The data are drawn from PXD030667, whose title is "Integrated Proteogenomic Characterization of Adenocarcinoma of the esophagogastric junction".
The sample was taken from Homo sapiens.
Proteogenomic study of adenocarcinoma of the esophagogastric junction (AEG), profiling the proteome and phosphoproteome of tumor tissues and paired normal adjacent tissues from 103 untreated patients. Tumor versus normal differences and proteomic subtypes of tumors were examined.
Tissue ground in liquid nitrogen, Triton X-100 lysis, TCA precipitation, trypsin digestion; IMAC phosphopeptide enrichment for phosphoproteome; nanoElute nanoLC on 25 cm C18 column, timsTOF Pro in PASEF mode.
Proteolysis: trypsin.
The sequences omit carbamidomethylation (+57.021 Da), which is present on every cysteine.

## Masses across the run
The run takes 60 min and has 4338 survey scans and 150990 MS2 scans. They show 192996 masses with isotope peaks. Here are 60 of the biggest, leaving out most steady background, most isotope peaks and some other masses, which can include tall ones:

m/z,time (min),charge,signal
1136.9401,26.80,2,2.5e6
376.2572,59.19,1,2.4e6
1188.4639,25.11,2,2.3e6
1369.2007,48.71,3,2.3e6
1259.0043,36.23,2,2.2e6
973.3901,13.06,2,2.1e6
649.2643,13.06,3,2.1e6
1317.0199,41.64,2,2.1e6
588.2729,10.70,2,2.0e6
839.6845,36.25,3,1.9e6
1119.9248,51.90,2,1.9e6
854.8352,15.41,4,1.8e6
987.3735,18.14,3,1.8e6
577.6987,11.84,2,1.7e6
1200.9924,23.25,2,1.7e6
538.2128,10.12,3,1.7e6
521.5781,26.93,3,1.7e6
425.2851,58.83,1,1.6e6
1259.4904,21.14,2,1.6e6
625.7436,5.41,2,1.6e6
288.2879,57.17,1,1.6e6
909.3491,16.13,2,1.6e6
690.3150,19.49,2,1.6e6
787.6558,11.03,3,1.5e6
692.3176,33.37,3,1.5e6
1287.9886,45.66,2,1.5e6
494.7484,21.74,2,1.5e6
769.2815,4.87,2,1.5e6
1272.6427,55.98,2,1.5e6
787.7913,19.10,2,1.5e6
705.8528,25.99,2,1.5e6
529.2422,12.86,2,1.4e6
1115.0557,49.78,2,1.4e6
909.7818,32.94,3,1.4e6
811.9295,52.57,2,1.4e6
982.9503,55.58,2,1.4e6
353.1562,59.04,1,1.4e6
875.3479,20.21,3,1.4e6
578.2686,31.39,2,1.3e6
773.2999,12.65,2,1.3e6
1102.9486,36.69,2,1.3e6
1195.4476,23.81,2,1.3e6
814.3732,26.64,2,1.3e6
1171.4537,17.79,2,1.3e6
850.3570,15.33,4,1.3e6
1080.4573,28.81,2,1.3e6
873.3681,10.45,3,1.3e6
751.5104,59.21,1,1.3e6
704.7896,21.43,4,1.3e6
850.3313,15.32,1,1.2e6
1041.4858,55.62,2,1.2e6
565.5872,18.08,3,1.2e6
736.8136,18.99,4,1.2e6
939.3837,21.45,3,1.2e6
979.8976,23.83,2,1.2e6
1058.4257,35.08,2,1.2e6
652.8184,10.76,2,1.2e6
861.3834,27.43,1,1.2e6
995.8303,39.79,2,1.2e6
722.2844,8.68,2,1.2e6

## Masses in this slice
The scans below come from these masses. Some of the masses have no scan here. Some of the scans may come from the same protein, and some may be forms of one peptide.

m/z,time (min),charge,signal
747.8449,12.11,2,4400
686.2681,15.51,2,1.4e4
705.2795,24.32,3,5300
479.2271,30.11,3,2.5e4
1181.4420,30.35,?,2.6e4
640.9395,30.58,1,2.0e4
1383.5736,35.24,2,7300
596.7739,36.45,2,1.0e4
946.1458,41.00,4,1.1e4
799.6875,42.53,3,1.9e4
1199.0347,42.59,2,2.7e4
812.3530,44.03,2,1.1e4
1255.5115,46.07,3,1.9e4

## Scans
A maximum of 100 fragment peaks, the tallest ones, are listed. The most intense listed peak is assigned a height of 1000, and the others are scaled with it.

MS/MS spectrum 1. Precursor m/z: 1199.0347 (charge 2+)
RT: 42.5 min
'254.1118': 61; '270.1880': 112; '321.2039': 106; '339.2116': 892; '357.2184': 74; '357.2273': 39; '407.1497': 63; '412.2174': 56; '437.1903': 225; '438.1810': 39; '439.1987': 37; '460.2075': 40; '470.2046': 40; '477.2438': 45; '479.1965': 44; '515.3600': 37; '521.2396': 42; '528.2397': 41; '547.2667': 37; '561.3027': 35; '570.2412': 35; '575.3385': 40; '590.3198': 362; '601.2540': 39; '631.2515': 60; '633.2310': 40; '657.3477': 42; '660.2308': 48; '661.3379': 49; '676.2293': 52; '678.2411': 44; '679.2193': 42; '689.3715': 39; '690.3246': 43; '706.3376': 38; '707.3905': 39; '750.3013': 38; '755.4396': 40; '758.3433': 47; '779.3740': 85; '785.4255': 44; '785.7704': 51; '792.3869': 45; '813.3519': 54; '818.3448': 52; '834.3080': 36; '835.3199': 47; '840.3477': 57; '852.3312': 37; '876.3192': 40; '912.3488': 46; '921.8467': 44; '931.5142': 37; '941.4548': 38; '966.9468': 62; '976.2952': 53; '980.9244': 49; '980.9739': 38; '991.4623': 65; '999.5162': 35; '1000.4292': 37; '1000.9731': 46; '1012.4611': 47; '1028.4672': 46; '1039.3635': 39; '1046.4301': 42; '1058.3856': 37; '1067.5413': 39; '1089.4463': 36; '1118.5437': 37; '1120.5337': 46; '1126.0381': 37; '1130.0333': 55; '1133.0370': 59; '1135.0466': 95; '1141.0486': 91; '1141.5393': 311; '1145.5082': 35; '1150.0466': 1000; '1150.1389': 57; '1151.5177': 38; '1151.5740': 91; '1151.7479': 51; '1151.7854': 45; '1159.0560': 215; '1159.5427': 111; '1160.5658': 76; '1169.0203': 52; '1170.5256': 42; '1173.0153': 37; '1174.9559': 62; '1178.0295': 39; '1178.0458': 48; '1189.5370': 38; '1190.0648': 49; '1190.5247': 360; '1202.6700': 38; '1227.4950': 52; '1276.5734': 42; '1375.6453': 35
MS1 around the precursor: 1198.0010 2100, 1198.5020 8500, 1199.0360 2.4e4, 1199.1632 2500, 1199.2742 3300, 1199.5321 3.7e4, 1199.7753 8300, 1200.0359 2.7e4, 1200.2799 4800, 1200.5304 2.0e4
Proposed peptide: RLS(ph)PPSSSAASSYSFSDLNSTR - very likely
Protein: Emerin (EMD, P50402)
Assigned peaks: 477.2438 y(4), 590.3198 y(5) +L, 792.3869 y(7) +SD, 1189.5370 y(10) +YSF, 1276.5734 y(11) +S, 980.9244 y(19)²⁺, 270.1880 b(2) +RL, 437.1903 b(3) +S(ph), 460.2075 y(4)-NH3, 339.2116 b(3)-H3PO4, 707.3905 b(7)-H3PO4, 1012.4611 b(20)-H3PO4²⁺, 1150.0466 parent-H3PO4²⁺, 1190.5247 parent-NH3²⁺

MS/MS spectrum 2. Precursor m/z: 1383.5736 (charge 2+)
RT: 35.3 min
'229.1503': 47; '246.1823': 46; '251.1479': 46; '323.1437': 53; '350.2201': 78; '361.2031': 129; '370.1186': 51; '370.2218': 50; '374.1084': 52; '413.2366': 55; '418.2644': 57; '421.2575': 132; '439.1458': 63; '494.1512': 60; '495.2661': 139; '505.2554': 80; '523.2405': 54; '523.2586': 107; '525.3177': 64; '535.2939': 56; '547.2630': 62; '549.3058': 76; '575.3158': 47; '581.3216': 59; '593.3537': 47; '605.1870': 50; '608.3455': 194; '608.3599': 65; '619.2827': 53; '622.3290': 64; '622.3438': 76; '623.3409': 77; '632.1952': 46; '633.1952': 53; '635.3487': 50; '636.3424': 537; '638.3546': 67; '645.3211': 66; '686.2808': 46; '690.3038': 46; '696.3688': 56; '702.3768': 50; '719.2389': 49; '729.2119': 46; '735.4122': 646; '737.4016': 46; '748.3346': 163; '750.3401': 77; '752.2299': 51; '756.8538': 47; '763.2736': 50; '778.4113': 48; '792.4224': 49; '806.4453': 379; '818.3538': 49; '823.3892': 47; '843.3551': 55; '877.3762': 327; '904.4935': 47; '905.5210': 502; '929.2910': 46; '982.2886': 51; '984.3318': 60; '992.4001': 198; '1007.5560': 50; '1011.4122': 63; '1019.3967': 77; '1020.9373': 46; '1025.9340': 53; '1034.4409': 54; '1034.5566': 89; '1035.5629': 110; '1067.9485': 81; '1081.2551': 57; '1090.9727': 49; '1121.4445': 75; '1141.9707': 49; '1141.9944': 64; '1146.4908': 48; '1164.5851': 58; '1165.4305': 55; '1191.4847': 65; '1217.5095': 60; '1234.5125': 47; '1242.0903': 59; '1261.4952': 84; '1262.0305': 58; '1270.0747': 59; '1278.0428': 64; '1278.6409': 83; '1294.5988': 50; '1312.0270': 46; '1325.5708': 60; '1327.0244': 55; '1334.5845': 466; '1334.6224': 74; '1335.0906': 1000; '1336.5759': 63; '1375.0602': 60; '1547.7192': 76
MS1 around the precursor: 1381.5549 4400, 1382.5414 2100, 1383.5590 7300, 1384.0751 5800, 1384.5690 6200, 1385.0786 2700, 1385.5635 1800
Proposed peptide: AEIS(ph)RIQYEMEYTEGIS(ph)QRM(ox)R - long shot; else AEISRIQY(ph)EMEYTEGIS(ph)QRM(ox)R - long shot
Localization is not certain.
Protein: Mitochondrial fission factor (MFF, Q9GZY8), if the peptide is right
Assigned peaks (best match): 1336.5759 y(10), 750.3401 b(6), 748.3346 b(12)-H3PO4²⁺, 1334.5845 parent-H3PO4²⁺, 1375.0602 parent-NH3²⁺, 1335.0906 parent-H3PO4²⁺ isotope

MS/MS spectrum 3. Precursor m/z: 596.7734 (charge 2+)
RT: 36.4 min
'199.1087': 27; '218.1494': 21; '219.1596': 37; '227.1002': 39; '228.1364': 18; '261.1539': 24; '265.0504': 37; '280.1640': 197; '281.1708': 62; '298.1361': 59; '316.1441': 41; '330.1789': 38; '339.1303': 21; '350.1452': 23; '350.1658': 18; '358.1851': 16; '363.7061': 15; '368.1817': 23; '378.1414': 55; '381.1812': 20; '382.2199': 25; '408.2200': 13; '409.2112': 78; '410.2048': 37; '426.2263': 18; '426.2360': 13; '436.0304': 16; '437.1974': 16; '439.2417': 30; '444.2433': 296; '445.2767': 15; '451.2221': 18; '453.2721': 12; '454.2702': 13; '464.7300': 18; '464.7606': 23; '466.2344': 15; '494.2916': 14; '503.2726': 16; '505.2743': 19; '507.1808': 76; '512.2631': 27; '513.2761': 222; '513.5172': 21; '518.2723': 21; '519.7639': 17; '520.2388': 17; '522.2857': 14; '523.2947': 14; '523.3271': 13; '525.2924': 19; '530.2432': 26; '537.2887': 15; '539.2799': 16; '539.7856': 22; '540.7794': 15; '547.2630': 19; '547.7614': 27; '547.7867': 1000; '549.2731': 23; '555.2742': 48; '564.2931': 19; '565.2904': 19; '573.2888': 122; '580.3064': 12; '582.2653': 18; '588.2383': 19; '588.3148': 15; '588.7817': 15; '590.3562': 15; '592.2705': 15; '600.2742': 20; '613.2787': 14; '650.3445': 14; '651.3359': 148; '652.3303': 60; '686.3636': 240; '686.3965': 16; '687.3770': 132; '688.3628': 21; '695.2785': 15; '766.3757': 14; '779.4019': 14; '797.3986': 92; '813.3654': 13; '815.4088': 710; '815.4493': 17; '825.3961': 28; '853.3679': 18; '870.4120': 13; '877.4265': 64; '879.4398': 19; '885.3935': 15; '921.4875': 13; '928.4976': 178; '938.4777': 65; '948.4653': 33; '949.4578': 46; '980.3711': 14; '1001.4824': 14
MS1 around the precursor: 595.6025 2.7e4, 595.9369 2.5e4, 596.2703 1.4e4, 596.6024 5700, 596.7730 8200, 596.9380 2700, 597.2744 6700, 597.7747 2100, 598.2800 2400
Proposed peptide: S(ph)PLELEPEAK - near certain
Protein: DNA damage-binding protein 2 (DDB2, Q92466)
Assigned peaks: 218.1494 y(2) +AK, 444.2433 y(4) +PE, 573.2888 y(5) +E, 686.3636 y(6) +L, 815.4088 y(7) +E, 928.4976 y(8) +L, 464.7606 y(8)²⁺, 513.2761 y(9)²⁺ +P, 378.1414 b(3) +S(ph)PL, 507.1808 b(4) +E, 426.2360 y(4)-H2O, 555.2742 y(5)-H2O, 797.3986 y(7)-H2O, 280.1640 b(3)-H3PO4, 409.2112 b(4)-H3PO4, 522.2857 b(5)-H3PO4, 651.3359 b(6)-H3PO4, 877.4265 b(8)-H3PO4, 948.4653 b(9)-H3PO4, 350.1452 a(3), 547.7867 parent-H3PO4²⁺, 199.1087 internal-EP-CO, 227.1002 internal-EP, 298.1361 internal-PEA, 453.2721 internal-PLEL

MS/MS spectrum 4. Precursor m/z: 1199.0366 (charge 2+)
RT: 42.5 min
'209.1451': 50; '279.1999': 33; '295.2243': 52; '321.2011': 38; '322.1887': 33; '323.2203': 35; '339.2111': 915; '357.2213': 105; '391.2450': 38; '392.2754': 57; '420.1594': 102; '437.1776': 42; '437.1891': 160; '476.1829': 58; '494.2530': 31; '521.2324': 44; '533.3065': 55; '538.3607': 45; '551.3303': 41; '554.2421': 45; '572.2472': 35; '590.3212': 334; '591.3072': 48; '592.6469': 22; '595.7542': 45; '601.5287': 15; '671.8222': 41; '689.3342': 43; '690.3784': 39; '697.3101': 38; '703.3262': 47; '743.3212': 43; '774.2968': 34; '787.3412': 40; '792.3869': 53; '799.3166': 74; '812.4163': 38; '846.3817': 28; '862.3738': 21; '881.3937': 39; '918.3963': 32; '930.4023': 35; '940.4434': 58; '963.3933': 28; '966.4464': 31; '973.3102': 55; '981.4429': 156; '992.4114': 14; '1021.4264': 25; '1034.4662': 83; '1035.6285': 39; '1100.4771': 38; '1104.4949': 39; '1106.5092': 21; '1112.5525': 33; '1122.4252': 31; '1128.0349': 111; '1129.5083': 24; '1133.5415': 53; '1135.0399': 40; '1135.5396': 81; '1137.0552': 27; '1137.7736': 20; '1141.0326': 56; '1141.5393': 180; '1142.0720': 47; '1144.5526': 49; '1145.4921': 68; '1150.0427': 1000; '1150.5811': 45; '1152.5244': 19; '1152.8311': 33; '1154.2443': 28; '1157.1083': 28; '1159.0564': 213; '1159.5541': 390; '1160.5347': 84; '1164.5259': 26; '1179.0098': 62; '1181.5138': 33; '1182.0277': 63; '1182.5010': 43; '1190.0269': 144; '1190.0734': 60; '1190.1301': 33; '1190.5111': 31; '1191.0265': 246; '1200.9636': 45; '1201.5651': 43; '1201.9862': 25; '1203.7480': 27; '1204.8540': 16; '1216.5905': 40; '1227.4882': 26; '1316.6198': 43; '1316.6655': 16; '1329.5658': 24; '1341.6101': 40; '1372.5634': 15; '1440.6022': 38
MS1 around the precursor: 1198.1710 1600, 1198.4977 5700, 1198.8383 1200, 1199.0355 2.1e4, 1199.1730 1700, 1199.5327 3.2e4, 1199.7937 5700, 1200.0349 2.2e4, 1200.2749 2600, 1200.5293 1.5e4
Proposed peptide: RLS(ph)PPSSSAASSYSFSDLNSTR - toss-up
Protein: Emerin (EMD, P50402), if the peptide is right
Assigned peaks: 590.3212 y(5), 792.3869 y(7) +SD, 437.1891 b(3) +RLS(ph), 1034.4662 b(10), 339.2111 b(3)-H3PO4, 420.1594 b(3)-NH3, 787.3412 b(7)-H2O, 595.7542 b(12)-H2O²⁺, 1440.6022 b(14)-H2O, 1150.0427 parent-H3PO4²⁺, 1190.0269 parent-H2O²⁺, 1190.5111 parent-NH3²⁺

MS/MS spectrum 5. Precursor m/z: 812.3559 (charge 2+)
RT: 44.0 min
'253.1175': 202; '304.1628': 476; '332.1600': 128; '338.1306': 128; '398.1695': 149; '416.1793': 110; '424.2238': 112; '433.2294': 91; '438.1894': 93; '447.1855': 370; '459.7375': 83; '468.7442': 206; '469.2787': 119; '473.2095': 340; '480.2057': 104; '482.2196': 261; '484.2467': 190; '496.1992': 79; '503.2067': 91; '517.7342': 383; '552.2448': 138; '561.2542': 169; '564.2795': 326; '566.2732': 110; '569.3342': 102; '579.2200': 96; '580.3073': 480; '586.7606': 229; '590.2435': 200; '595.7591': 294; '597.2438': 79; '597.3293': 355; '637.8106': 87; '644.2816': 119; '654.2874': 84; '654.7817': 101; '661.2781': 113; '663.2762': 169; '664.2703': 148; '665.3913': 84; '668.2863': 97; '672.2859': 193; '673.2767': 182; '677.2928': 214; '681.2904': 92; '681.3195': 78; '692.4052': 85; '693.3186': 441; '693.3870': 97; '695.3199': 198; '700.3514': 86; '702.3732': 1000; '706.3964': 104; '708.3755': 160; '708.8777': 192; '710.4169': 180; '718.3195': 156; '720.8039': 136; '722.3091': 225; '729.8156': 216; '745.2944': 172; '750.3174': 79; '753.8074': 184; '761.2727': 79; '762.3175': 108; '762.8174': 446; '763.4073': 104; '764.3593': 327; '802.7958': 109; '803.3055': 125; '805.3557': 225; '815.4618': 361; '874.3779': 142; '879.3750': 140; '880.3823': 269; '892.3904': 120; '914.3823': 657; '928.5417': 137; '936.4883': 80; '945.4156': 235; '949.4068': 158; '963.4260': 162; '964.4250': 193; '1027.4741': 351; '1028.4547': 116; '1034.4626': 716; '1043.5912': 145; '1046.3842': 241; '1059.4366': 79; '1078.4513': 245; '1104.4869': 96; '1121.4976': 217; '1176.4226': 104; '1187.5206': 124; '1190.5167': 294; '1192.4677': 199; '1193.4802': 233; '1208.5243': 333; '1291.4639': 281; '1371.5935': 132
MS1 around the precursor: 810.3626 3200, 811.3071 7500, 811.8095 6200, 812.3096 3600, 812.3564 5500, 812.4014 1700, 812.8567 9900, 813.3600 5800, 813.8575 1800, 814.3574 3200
Proposed peptide: RLS(ph)PPSSSAASSYSF - likely; else RLSPPS(ph)SSAASSYSF - long shot
Localization is not certain.
Protein: Emerin (EMD, P50402)
Assigned peaks (best match): 253.1175 y(2) +SF, 416.1793 y(3) +Y, 503.2067 y(4) +S, 590.2435 y(5) +S, 661.2781 y(6) +A, 1187.5206 y(12), 718.3195 b(6), 805.3557 b(7) +S, 892.3904 b(8) +S, 963.4260 b(9) +A, 482.2196 b(9)²⁺, 1034.4626 b(10) +A, 517.7342 b(10)²⁺, 1121.4976 b(11) +S, 561.2542 b(11)²⁺, 1208.5243 b(12) +S, 1371.5935 b(13) +Y, 729.8156 b(14)²⁺ +S, 398.1695 y(3)-H2O, 874.3779 b(8)-H2O, 438.1894 b(8)-NH3²⁺, 945.4156 b(9)-H2O, 433.2294 b(9)-H3PO4²⁺, 473.2095 b(9)-H2O²⁺, 936.4883 b(10)-H3PO4, 468.7442 b(10)-H3PO4²⁺, 552.2448 b(11)-H2O²⁺, 1190.5167 b(12)-H2O, 595.7591 b(12)-H2O²⁺, 677.2928 b(13)-H2O²⁺, 720.8039 b(14)-H2O²⁺, 338.1306 internal-SSY, 964.4250 b(9) isotope

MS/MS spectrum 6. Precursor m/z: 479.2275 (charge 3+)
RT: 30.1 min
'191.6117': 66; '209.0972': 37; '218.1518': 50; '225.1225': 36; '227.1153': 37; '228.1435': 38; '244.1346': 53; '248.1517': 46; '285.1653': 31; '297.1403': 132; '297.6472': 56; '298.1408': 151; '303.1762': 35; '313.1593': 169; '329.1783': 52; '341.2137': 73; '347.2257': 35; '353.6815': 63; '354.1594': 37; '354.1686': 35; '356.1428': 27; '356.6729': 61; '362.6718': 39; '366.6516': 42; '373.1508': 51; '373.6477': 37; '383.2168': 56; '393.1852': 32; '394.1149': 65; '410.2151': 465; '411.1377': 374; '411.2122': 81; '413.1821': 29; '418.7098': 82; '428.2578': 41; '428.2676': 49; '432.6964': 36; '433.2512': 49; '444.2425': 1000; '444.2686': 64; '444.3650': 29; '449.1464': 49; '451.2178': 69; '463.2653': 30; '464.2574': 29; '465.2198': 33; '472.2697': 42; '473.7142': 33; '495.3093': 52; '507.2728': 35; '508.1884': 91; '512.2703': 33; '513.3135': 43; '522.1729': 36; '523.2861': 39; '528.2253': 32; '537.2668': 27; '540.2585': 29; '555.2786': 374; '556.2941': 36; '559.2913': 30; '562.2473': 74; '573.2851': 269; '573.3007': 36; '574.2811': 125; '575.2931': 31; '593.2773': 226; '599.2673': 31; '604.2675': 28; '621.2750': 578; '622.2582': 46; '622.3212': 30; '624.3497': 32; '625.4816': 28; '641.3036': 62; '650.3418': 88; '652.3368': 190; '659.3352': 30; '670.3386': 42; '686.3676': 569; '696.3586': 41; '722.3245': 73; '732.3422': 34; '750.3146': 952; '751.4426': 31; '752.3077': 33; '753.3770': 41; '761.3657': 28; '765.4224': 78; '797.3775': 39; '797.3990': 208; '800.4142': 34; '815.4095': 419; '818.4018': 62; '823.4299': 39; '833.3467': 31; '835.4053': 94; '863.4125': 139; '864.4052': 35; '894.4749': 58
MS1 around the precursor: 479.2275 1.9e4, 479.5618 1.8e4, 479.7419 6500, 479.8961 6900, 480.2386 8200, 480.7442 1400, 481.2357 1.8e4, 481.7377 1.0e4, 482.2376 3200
Compared with scan 3, this peptide measures about 243.13 Da heavier. The peaks in common include that scan's y(2), y(4), y(5), y(6) and y(7). Moved by the same mass: that scan's b(3) to 621.2750 (b(5) here), b(4) to 750.3146 (b(6) here).
Proposed peptide: SRS(ph)PLELEPEAK - very likely
Protein: DNA damage-binding protein 2 (DDB2, Q92466)
Assigned peaks: 218.1518 y(2) +AK, 444.2425 y(4) +PE, 573.2851 y(5) +E, 686.3676 y(6) +L, 815.4095 y(7) +E, 411.1377 b(3) +SRS(ph), 508.1884 b(4) +P, 621.2750 b(5) +L, 750.3146 b(6) +E, 329.1783 y(3)-H2O, 555.2786 y(5)-H2O, 797.3990 y(7)-H2O, 227.1153 b(2)-NH3, 313.1593 b(3)-H3PO4, 394.1149 b(3)-NH3, 410.2151 b(4)-H3PO4, 652.3368 b(6)-H3PO4, 366.6516 b(6)-H2O²⁺, 765.4224 b(7)-H3PO4, 383.2168 b(7)-H3PO4²⁺, 593.2773 a(5), 722.3245 a(6), 298.1408 internal-PEA, 356.1428 internal-EPE

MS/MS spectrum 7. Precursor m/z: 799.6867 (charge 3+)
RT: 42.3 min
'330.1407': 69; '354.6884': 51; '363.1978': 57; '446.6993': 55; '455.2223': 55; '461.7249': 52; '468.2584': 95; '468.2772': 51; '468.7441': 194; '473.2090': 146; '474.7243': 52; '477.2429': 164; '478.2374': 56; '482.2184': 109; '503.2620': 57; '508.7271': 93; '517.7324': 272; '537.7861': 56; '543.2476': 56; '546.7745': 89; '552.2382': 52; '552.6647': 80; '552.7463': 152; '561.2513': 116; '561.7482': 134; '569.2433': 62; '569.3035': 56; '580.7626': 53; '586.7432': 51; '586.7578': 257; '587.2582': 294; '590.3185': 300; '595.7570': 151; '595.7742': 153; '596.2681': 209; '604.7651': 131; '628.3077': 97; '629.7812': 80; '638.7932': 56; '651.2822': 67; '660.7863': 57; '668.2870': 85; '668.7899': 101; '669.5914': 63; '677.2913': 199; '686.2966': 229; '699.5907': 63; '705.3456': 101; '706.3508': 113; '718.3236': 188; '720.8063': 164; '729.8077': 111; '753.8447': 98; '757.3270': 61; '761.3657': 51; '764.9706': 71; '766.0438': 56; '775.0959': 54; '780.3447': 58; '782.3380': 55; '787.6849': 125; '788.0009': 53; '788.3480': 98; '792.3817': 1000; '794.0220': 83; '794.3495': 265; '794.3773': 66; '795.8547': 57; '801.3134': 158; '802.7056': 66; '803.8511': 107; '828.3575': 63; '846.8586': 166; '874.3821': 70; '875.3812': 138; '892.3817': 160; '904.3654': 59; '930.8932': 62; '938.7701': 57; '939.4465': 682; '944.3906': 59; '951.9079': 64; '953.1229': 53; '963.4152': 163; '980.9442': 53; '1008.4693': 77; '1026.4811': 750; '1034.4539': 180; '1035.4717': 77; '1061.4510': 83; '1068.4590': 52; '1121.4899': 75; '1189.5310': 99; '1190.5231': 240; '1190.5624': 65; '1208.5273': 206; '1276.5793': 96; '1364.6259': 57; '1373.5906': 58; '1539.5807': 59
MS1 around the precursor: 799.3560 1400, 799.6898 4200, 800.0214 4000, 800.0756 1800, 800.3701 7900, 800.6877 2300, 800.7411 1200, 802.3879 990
The same neutral mass as scan 1, in a different charge state and at about the same time. Shared peaks include that scan's y(4), y(5), y(7), y(10), y(11) and y(19)²⁺.
Proposed peptide: RLS(ph)PPSSSAASSYSFSDLNSTR - very likely; else RLSPPS(ph)SSAASSYSFSDLNSTR - long shot
Localization is not certain.
Protein: Emerin (EMD, P50402)
Assigned peaks (best match): 363.1978 y(3) +STR, 477.2429 y(4) +N, 590.3185 y(5) +L, 705.3456 y(6) +D, 792.3817 y(7) +S, 939.4465 y(8) +F, 1026.4811 y(9) +S, 1189.5310 y(10) +Y, 1276.5793 y(11) +S, 638.7932 y(11)²⁺, 980.9442 y(19)²⁺, 718.3236 b(6), 892.3817 b(8) +SS, 446.6993 b(8)²⁺, 963.4152 b(9) +A, 482.2184 b(9)²⁺, 1034.4539 b(10) +A, 517.7324 b(10)²⁺, 1121.4899 b(11) +S, 561.2513 b(11)²⁺, 1208.5273 b(12) +S, 604.7651 b(12)²⁺, 686.2966 b(13)²⁺ +Y, 729.8077 b(14)²⁺ +S, 846.8586 b(16)²⁺ +FS, 904.3654 b(17)²⁺ +D, 1061.4510 b(20)²⁺ +LNS, 461.7249 y(8)-NH3²⁺, 1008.4693 y(9)-H2O, 586.7578 y(10)-NH3²⁺, 629.7812 y(11)-H2O²⁺, 788.3480 b(7)-NH3, 874.3821 b(8)-H2O, 875.3812 b(8)-NH3, 473.2090 b(9)-H2O²⁺, 468.7441 b(10)-H3PO4²⁺, 508.7271 b(10)-H2O²⁺, 552.2382 b(11)-H2O²⁺, 552.7463 b(11)-NH3²⁺, 1190.5231 b(12)-H2O, 595.7570 b(12)-H2O²⁺, 677.2913 b(13)-H2O²⁺, 720.8063 b(14)-H2O²⁺, 794.3495 b(15)-H2O²⁺, 951.9079 b(18)-H2O²⁺, 794.0220 parent-NH3³⁺, 561.7482 b(11)²⁺ isotope, 587.2582 y(10)-NH3²⁺ isotope

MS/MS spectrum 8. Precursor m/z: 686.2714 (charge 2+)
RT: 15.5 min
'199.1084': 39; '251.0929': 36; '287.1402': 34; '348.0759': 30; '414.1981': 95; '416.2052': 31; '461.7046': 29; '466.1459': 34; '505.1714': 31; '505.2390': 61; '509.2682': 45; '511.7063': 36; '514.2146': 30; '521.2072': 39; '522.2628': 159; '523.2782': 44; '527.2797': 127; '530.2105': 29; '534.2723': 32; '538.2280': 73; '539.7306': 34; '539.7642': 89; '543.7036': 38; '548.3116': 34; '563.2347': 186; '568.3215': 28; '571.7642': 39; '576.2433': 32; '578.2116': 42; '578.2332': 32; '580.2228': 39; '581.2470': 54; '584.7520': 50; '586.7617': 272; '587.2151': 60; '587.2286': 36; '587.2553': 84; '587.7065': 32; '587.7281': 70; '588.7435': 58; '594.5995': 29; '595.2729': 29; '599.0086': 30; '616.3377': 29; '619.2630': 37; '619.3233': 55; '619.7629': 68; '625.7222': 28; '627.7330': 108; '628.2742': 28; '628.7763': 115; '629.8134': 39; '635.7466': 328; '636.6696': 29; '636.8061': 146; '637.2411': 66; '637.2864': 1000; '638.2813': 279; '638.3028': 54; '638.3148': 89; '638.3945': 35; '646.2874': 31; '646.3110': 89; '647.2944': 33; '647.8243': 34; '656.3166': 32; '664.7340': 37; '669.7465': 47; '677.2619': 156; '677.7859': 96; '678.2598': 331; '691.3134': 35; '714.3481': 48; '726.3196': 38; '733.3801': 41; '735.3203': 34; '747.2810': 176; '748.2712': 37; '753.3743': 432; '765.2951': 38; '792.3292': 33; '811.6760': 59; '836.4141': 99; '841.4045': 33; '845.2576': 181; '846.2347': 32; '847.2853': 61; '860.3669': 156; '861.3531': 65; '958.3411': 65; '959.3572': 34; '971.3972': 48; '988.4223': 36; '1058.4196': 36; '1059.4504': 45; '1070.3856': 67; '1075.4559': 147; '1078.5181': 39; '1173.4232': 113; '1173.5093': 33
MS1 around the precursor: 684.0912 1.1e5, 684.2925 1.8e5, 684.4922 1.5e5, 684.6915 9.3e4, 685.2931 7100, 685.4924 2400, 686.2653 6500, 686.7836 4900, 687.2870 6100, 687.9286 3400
Proposed peptide: TPSQLS(ph)DNNCR - near certain
Protein: Vacuolar protein sorting-associated protein 26B (VPS26B, Q4G0F5)
Assigned peaks: 563.2347 y(4), 678.2598 y(5) +D, 845.2576 y(6) +S(ph), 958.3411 y(7) +L, 543.7036 y(8)²⁺ +Q, 1173.4232 y(9) +S, 587.2151 y(9)²⁺, 635.7466 y(10)²⁺ +P, 199.1084 b(2) +TP, 414.1981 b(4) +SQ, 527.2797 b(5) +L, 747.2810 y(6)-H3PO4, 860.3669 y(7)-H3PO4, 988.4223 y(8)-H3PO4, 1075.4559 y(9)-H3PO4, 538.2280 y(9)-H3PO4²⁺, 578.2116 y(9)-H2O²⁺, 586.7617 y(10)-H3PO4²⁺, 509.2682 b(5)-H2O, 637.2864 parent-H3PO4²⁺, 677.2619 parent-H2O²⁺

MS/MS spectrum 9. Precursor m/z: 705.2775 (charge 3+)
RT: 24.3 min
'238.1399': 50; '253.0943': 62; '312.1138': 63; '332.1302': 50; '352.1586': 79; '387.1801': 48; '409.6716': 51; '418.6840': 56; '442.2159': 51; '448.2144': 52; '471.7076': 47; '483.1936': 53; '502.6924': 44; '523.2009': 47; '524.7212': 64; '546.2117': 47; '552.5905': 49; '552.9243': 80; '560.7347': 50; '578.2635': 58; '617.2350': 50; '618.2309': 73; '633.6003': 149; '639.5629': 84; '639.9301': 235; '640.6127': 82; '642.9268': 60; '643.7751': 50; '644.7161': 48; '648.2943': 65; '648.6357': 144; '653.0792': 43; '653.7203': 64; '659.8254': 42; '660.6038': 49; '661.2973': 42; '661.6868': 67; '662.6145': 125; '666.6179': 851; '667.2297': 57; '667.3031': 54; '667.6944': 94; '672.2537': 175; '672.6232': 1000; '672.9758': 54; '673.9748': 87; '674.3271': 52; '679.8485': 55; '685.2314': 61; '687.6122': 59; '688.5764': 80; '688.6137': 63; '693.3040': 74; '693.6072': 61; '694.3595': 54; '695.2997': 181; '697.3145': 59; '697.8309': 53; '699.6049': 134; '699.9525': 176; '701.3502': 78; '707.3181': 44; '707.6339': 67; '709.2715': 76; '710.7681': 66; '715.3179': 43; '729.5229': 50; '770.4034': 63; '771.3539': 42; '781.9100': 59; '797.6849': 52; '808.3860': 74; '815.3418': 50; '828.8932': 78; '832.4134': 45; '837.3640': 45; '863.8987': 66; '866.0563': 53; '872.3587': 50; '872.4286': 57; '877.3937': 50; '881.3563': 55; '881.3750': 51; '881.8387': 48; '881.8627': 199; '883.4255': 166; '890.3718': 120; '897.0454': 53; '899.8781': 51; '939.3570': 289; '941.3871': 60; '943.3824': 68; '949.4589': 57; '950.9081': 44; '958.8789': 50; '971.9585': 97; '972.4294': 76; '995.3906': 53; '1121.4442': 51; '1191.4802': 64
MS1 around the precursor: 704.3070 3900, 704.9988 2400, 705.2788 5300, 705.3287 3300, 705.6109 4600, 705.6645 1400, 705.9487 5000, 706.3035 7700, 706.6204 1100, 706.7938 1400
Proposed peptide: VHDDDLLSSS(ph)EEECKDR - toss-up; else VHDDDLLSS(ph)SEEECKDR - long shot; else VHDDDLLS(ph)SSEEECKDR - long shot
Localization is not certain.
Protein: Emerin (EMD, P50402)
Assigned peaks (best match): 578.2635 y(4), 707.3181 y(5) +E, 418.6840 y(6)²⁺ +E, 483.1936 y(7)²⁺ +E, 881.8387 y(14)²⁺, 939.3570 y(15)²⁺ +D, 352.1586 b(3) +VHD, 695.2997 b(6) +DDL, 808.3860 b(7) +L, 448.2144 b(8)²⁺ +S, 409.6716 y(6)-H2O²⁺, 1121.4442 y(9)-H3PO4, 661.2973 y(11)-H3PO4²⁺, 815.3418 y(13)-H2O²⁺, 890.3718 y(15)-H3PO4²⁺, 877.3937 b(8)-H2O, 667.3031 a(6), 672.6232 parent-H3PO4³⁺, 699.6049 parent-NH3³⁺

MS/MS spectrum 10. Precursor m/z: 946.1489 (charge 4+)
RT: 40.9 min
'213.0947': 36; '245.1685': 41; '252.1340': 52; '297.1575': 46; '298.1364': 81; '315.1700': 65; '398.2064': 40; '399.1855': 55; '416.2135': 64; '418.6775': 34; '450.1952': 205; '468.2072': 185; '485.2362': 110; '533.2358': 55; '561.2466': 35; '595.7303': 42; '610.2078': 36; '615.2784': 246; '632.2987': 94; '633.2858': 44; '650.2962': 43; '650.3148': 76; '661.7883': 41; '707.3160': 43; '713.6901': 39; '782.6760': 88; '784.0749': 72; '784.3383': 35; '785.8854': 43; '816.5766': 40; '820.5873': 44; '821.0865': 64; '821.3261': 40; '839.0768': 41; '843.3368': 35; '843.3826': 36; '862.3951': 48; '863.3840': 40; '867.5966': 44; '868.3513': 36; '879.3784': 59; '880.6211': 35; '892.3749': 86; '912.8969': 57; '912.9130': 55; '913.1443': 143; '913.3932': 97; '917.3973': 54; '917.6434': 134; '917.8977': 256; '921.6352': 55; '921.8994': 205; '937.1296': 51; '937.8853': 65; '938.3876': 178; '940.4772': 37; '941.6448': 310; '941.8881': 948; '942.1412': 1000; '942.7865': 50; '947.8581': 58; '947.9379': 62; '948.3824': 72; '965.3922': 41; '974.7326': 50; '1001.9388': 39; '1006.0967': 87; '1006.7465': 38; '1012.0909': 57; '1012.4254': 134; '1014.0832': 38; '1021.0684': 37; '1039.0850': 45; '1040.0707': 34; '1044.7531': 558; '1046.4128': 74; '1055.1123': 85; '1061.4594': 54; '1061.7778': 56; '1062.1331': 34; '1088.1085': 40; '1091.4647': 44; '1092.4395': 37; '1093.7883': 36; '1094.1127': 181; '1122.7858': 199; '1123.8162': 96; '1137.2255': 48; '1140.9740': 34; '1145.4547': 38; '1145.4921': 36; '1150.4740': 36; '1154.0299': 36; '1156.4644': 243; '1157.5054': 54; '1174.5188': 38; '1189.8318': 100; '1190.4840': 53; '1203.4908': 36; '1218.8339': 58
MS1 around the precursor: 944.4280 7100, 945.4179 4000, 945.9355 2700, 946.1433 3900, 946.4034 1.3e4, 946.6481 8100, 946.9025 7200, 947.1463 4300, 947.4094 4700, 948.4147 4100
Proposed peptide: QSVTSFPDADAFHHQVHDDDLLSSS(ph)EEECKDR - toss-up; else QSVTSFPDADAFHHQVHDDDLLS(ph)SSEEECKDR - long shot; else QSVTSFPDADAFHHQVHDDDLLSS(ph)SEEECKDR - long shot
Localization is not certain.
Protein: Emerin (EMD, P50402)
Assigned peaks (best match): 707.3160 y(5), 418.6775 y(6)²⁺ +E, 965.3922 y(7) +E, 610.2078 y(9)²⁺ +SS(ph), 1012.4254 y(25)³⁺, 1044.7531 y(26)³⁺ +P, 1093.7883 y(27)³⁺ +F, 1122.7858 y(28)³⁺ +S, 1156.4644 y(29)³⁺ +T, 892.3749 y(30)⁴⁺ +V, 315.1700 b(3) +QSV, 416.2135 b(4) +T, 650.3148 b(6) +SF, 862.3951 b(8) +PD, 561.2466 y(4)-NH3, 948.3824 y(7)-NH3, 1140.9740 y(19)-H3PO4²⁺, 297.1575 b(3)-H2O, 298.1364 b(3)-NH3, 398.2064 b(4)-H2O, 399.1855 b(4)-NH3, 485.2362 b(5)-H2O, 632.2987 b(6)-H2O, 633.2858 b(6)-NH3, 1001.9388 b(18)-NH3²⁺, 941.6448 parent-H2O⁴⁺, 941.8881 parent-NH3⁴⁺, 942.1412 parent-NH3⁴⁺ isotope

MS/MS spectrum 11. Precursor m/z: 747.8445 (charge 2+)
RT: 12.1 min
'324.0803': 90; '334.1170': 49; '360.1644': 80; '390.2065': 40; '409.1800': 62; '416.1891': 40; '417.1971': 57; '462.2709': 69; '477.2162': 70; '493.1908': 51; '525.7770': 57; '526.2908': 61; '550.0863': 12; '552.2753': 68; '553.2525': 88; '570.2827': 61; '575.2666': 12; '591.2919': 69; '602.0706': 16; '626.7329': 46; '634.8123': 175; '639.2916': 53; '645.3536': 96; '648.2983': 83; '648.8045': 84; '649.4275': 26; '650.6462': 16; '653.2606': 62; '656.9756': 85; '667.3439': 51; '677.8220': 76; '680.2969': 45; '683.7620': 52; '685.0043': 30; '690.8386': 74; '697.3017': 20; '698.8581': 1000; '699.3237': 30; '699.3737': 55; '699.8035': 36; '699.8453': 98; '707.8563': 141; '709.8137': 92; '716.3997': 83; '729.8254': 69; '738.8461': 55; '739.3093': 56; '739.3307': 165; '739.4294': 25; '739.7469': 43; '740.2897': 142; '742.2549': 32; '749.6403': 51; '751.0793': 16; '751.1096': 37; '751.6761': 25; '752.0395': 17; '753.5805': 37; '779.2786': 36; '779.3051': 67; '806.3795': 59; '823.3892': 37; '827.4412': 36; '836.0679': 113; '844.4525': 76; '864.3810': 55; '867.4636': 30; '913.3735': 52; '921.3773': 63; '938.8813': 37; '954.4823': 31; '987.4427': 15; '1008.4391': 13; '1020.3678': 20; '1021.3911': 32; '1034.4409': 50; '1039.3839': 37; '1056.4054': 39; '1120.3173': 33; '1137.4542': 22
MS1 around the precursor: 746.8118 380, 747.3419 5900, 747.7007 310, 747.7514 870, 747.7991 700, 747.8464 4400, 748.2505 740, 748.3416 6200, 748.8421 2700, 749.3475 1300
Proposed peptide: KSMS(ph)HQAAIASQR - near certain
Protein: Vacuolar protein sorting-associated protein 26B (VPS26B, Q4G0F5)
Assigned peaks: 390.2065 y(3) +SQR, 645.3536 y(6) +AIA, 716.3997 y(7) +A, 844.4525 y(8) +Q, 779.2786 b(6), 921.3773 b(8) +AA, 1034.4409 b(9) +I, 553.2525 b(10)²⁺ +A, 699.3737 y(7)-NH3, 827.4412 y(8)-NH3, 525.7770 y(10)-H3PO4²⁺, 591.2919 y(11)-H3PO4²⁺, 634.8123 y(12)-H3PO4²⁺, 416.1891 b(4)-H3PO4, 823.3892 b(8)-H3PO4, 698.8581 parent-H3PO4²⁺, 738.8461 parent-H2O²⁺, 739.3307 parent-NH3²⁺

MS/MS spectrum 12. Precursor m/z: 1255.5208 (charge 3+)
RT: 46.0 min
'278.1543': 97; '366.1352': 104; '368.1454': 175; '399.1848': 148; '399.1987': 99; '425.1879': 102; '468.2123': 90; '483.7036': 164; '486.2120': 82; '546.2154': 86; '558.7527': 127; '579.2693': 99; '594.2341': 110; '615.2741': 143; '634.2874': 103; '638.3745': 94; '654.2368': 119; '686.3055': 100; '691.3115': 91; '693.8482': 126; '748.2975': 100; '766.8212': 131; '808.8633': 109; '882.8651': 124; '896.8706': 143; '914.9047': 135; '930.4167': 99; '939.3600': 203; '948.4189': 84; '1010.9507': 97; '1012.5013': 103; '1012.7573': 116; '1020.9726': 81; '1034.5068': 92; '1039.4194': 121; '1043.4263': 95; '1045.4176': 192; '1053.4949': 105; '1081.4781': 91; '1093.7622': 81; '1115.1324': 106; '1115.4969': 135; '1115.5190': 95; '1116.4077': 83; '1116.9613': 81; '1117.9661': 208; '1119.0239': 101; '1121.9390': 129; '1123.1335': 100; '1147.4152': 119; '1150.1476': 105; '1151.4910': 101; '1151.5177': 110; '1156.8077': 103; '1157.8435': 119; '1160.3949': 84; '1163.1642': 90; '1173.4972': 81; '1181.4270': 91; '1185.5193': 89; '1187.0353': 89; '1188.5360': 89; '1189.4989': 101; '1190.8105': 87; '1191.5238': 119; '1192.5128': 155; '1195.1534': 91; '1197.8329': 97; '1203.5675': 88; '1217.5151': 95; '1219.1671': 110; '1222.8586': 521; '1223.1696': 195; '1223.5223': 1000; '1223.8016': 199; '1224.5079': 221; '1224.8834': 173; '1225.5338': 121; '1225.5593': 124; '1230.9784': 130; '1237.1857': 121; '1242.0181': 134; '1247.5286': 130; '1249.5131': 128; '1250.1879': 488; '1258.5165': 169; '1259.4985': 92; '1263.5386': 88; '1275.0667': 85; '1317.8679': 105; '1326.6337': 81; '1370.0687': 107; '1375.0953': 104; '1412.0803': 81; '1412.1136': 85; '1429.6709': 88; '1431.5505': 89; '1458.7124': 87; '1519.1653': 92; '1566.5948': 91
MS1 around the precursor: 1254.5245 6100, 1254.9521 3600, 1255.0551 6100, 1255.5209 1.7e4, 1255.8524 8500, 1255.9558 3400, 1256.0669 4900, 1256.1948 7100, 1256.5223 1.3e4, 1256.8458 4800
Proposed peptide: (pyro)-QSVTSFPDADAFHHQVHDDDLLSS(ph)SEEECKDR - long shot; else (pyro)-QSVTSFPDADAFHHQVHDDDLLSSS(ph)EEECKDR - long shot; else (pyro)-QSVTSFPDADAFHHQVHDDDLLS(ph)SSEEECKDR - long shot
Localization is not certain.
Protein: Emerin (EMD, P50402), if the peptide is right
Assigned peaks (best match): 766.8212 y(12)²⁺, 939.3600 y(15)²⁺ +DDD, 1258.5165 y(20)²⁺, 1189.4989 y(30)³⁺, 399.1848 b(4), 486.2120 b(5) +S, 1249.5131 b(12), 1116.9613 b(20)²⁺, 1173.4972 b(21)²⁺ +L, 468.2123 b(5)-H2O, 615.2741 b(6)-H2O, 1222.8586 parent-H3PO4³⁺

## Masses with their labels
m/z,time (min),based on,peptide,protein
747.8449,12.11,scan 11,KSMS(ph)HQAAIASQR,VPS26B
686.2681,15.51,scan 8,TPSQLS(ph)DNNCR,VPS26B
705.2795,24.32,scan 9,VHDDDLLSSS(ph)EEECKDR (site uncertain),EMD
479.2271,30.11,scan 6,SRS(ph)PLELEPEAK,DDB2
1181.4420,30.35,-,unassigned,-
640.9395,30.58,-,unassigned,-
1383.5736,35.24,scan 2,AEIS(ph)RIQYEMEYTEGIS(ph)QRM(ox)R (only a guess),"MFF, if the peptide is right"
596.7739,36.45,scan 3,S(ph)PLELEPEAK,DDB2
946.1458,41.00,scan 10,QSVTSFPDADAFHHQVHDDDLLSSS(ph)EEECKDR (site uncertain),EMD
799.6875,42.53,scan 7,RLS(ph)PPSSSAASSYSFSDLNSTR (site uncertain),EMD
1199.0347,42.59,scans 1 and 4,RLS(ph)PPSSSAASSYSFSDLNSTR,EMD
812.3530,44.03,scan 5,RLS(ph)PPSSSAASSYSF (site uncertain),EMD
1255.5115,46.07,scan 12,(pyro)-QSVTSFPDADAFHHQVHDDDLLSS(ph)SEEECKDR (only a guess),"EMD, if the peptide is right"

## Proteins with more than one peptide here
- Scans 1, 5, 7, 9 and 10: 4 peptides of Emerin (EMD, P50402). These scans cover residues 47-68 and 119-150 of its 254 residues. Scans 4 and 12 may belong here too.
- Scans 3 and 6: 2 peptides of DNA damage-binding protein 2 (DDB2, Q92466). These scans cover residues 24-35 of its 427 residues.
- Scans 8 and 11: 2 peptides of Vacuolar protein sorting-associated protein 26B (VPS26B, Q4G0F5). These scans cover residues 301-313 and 325-335 of its 336 residues.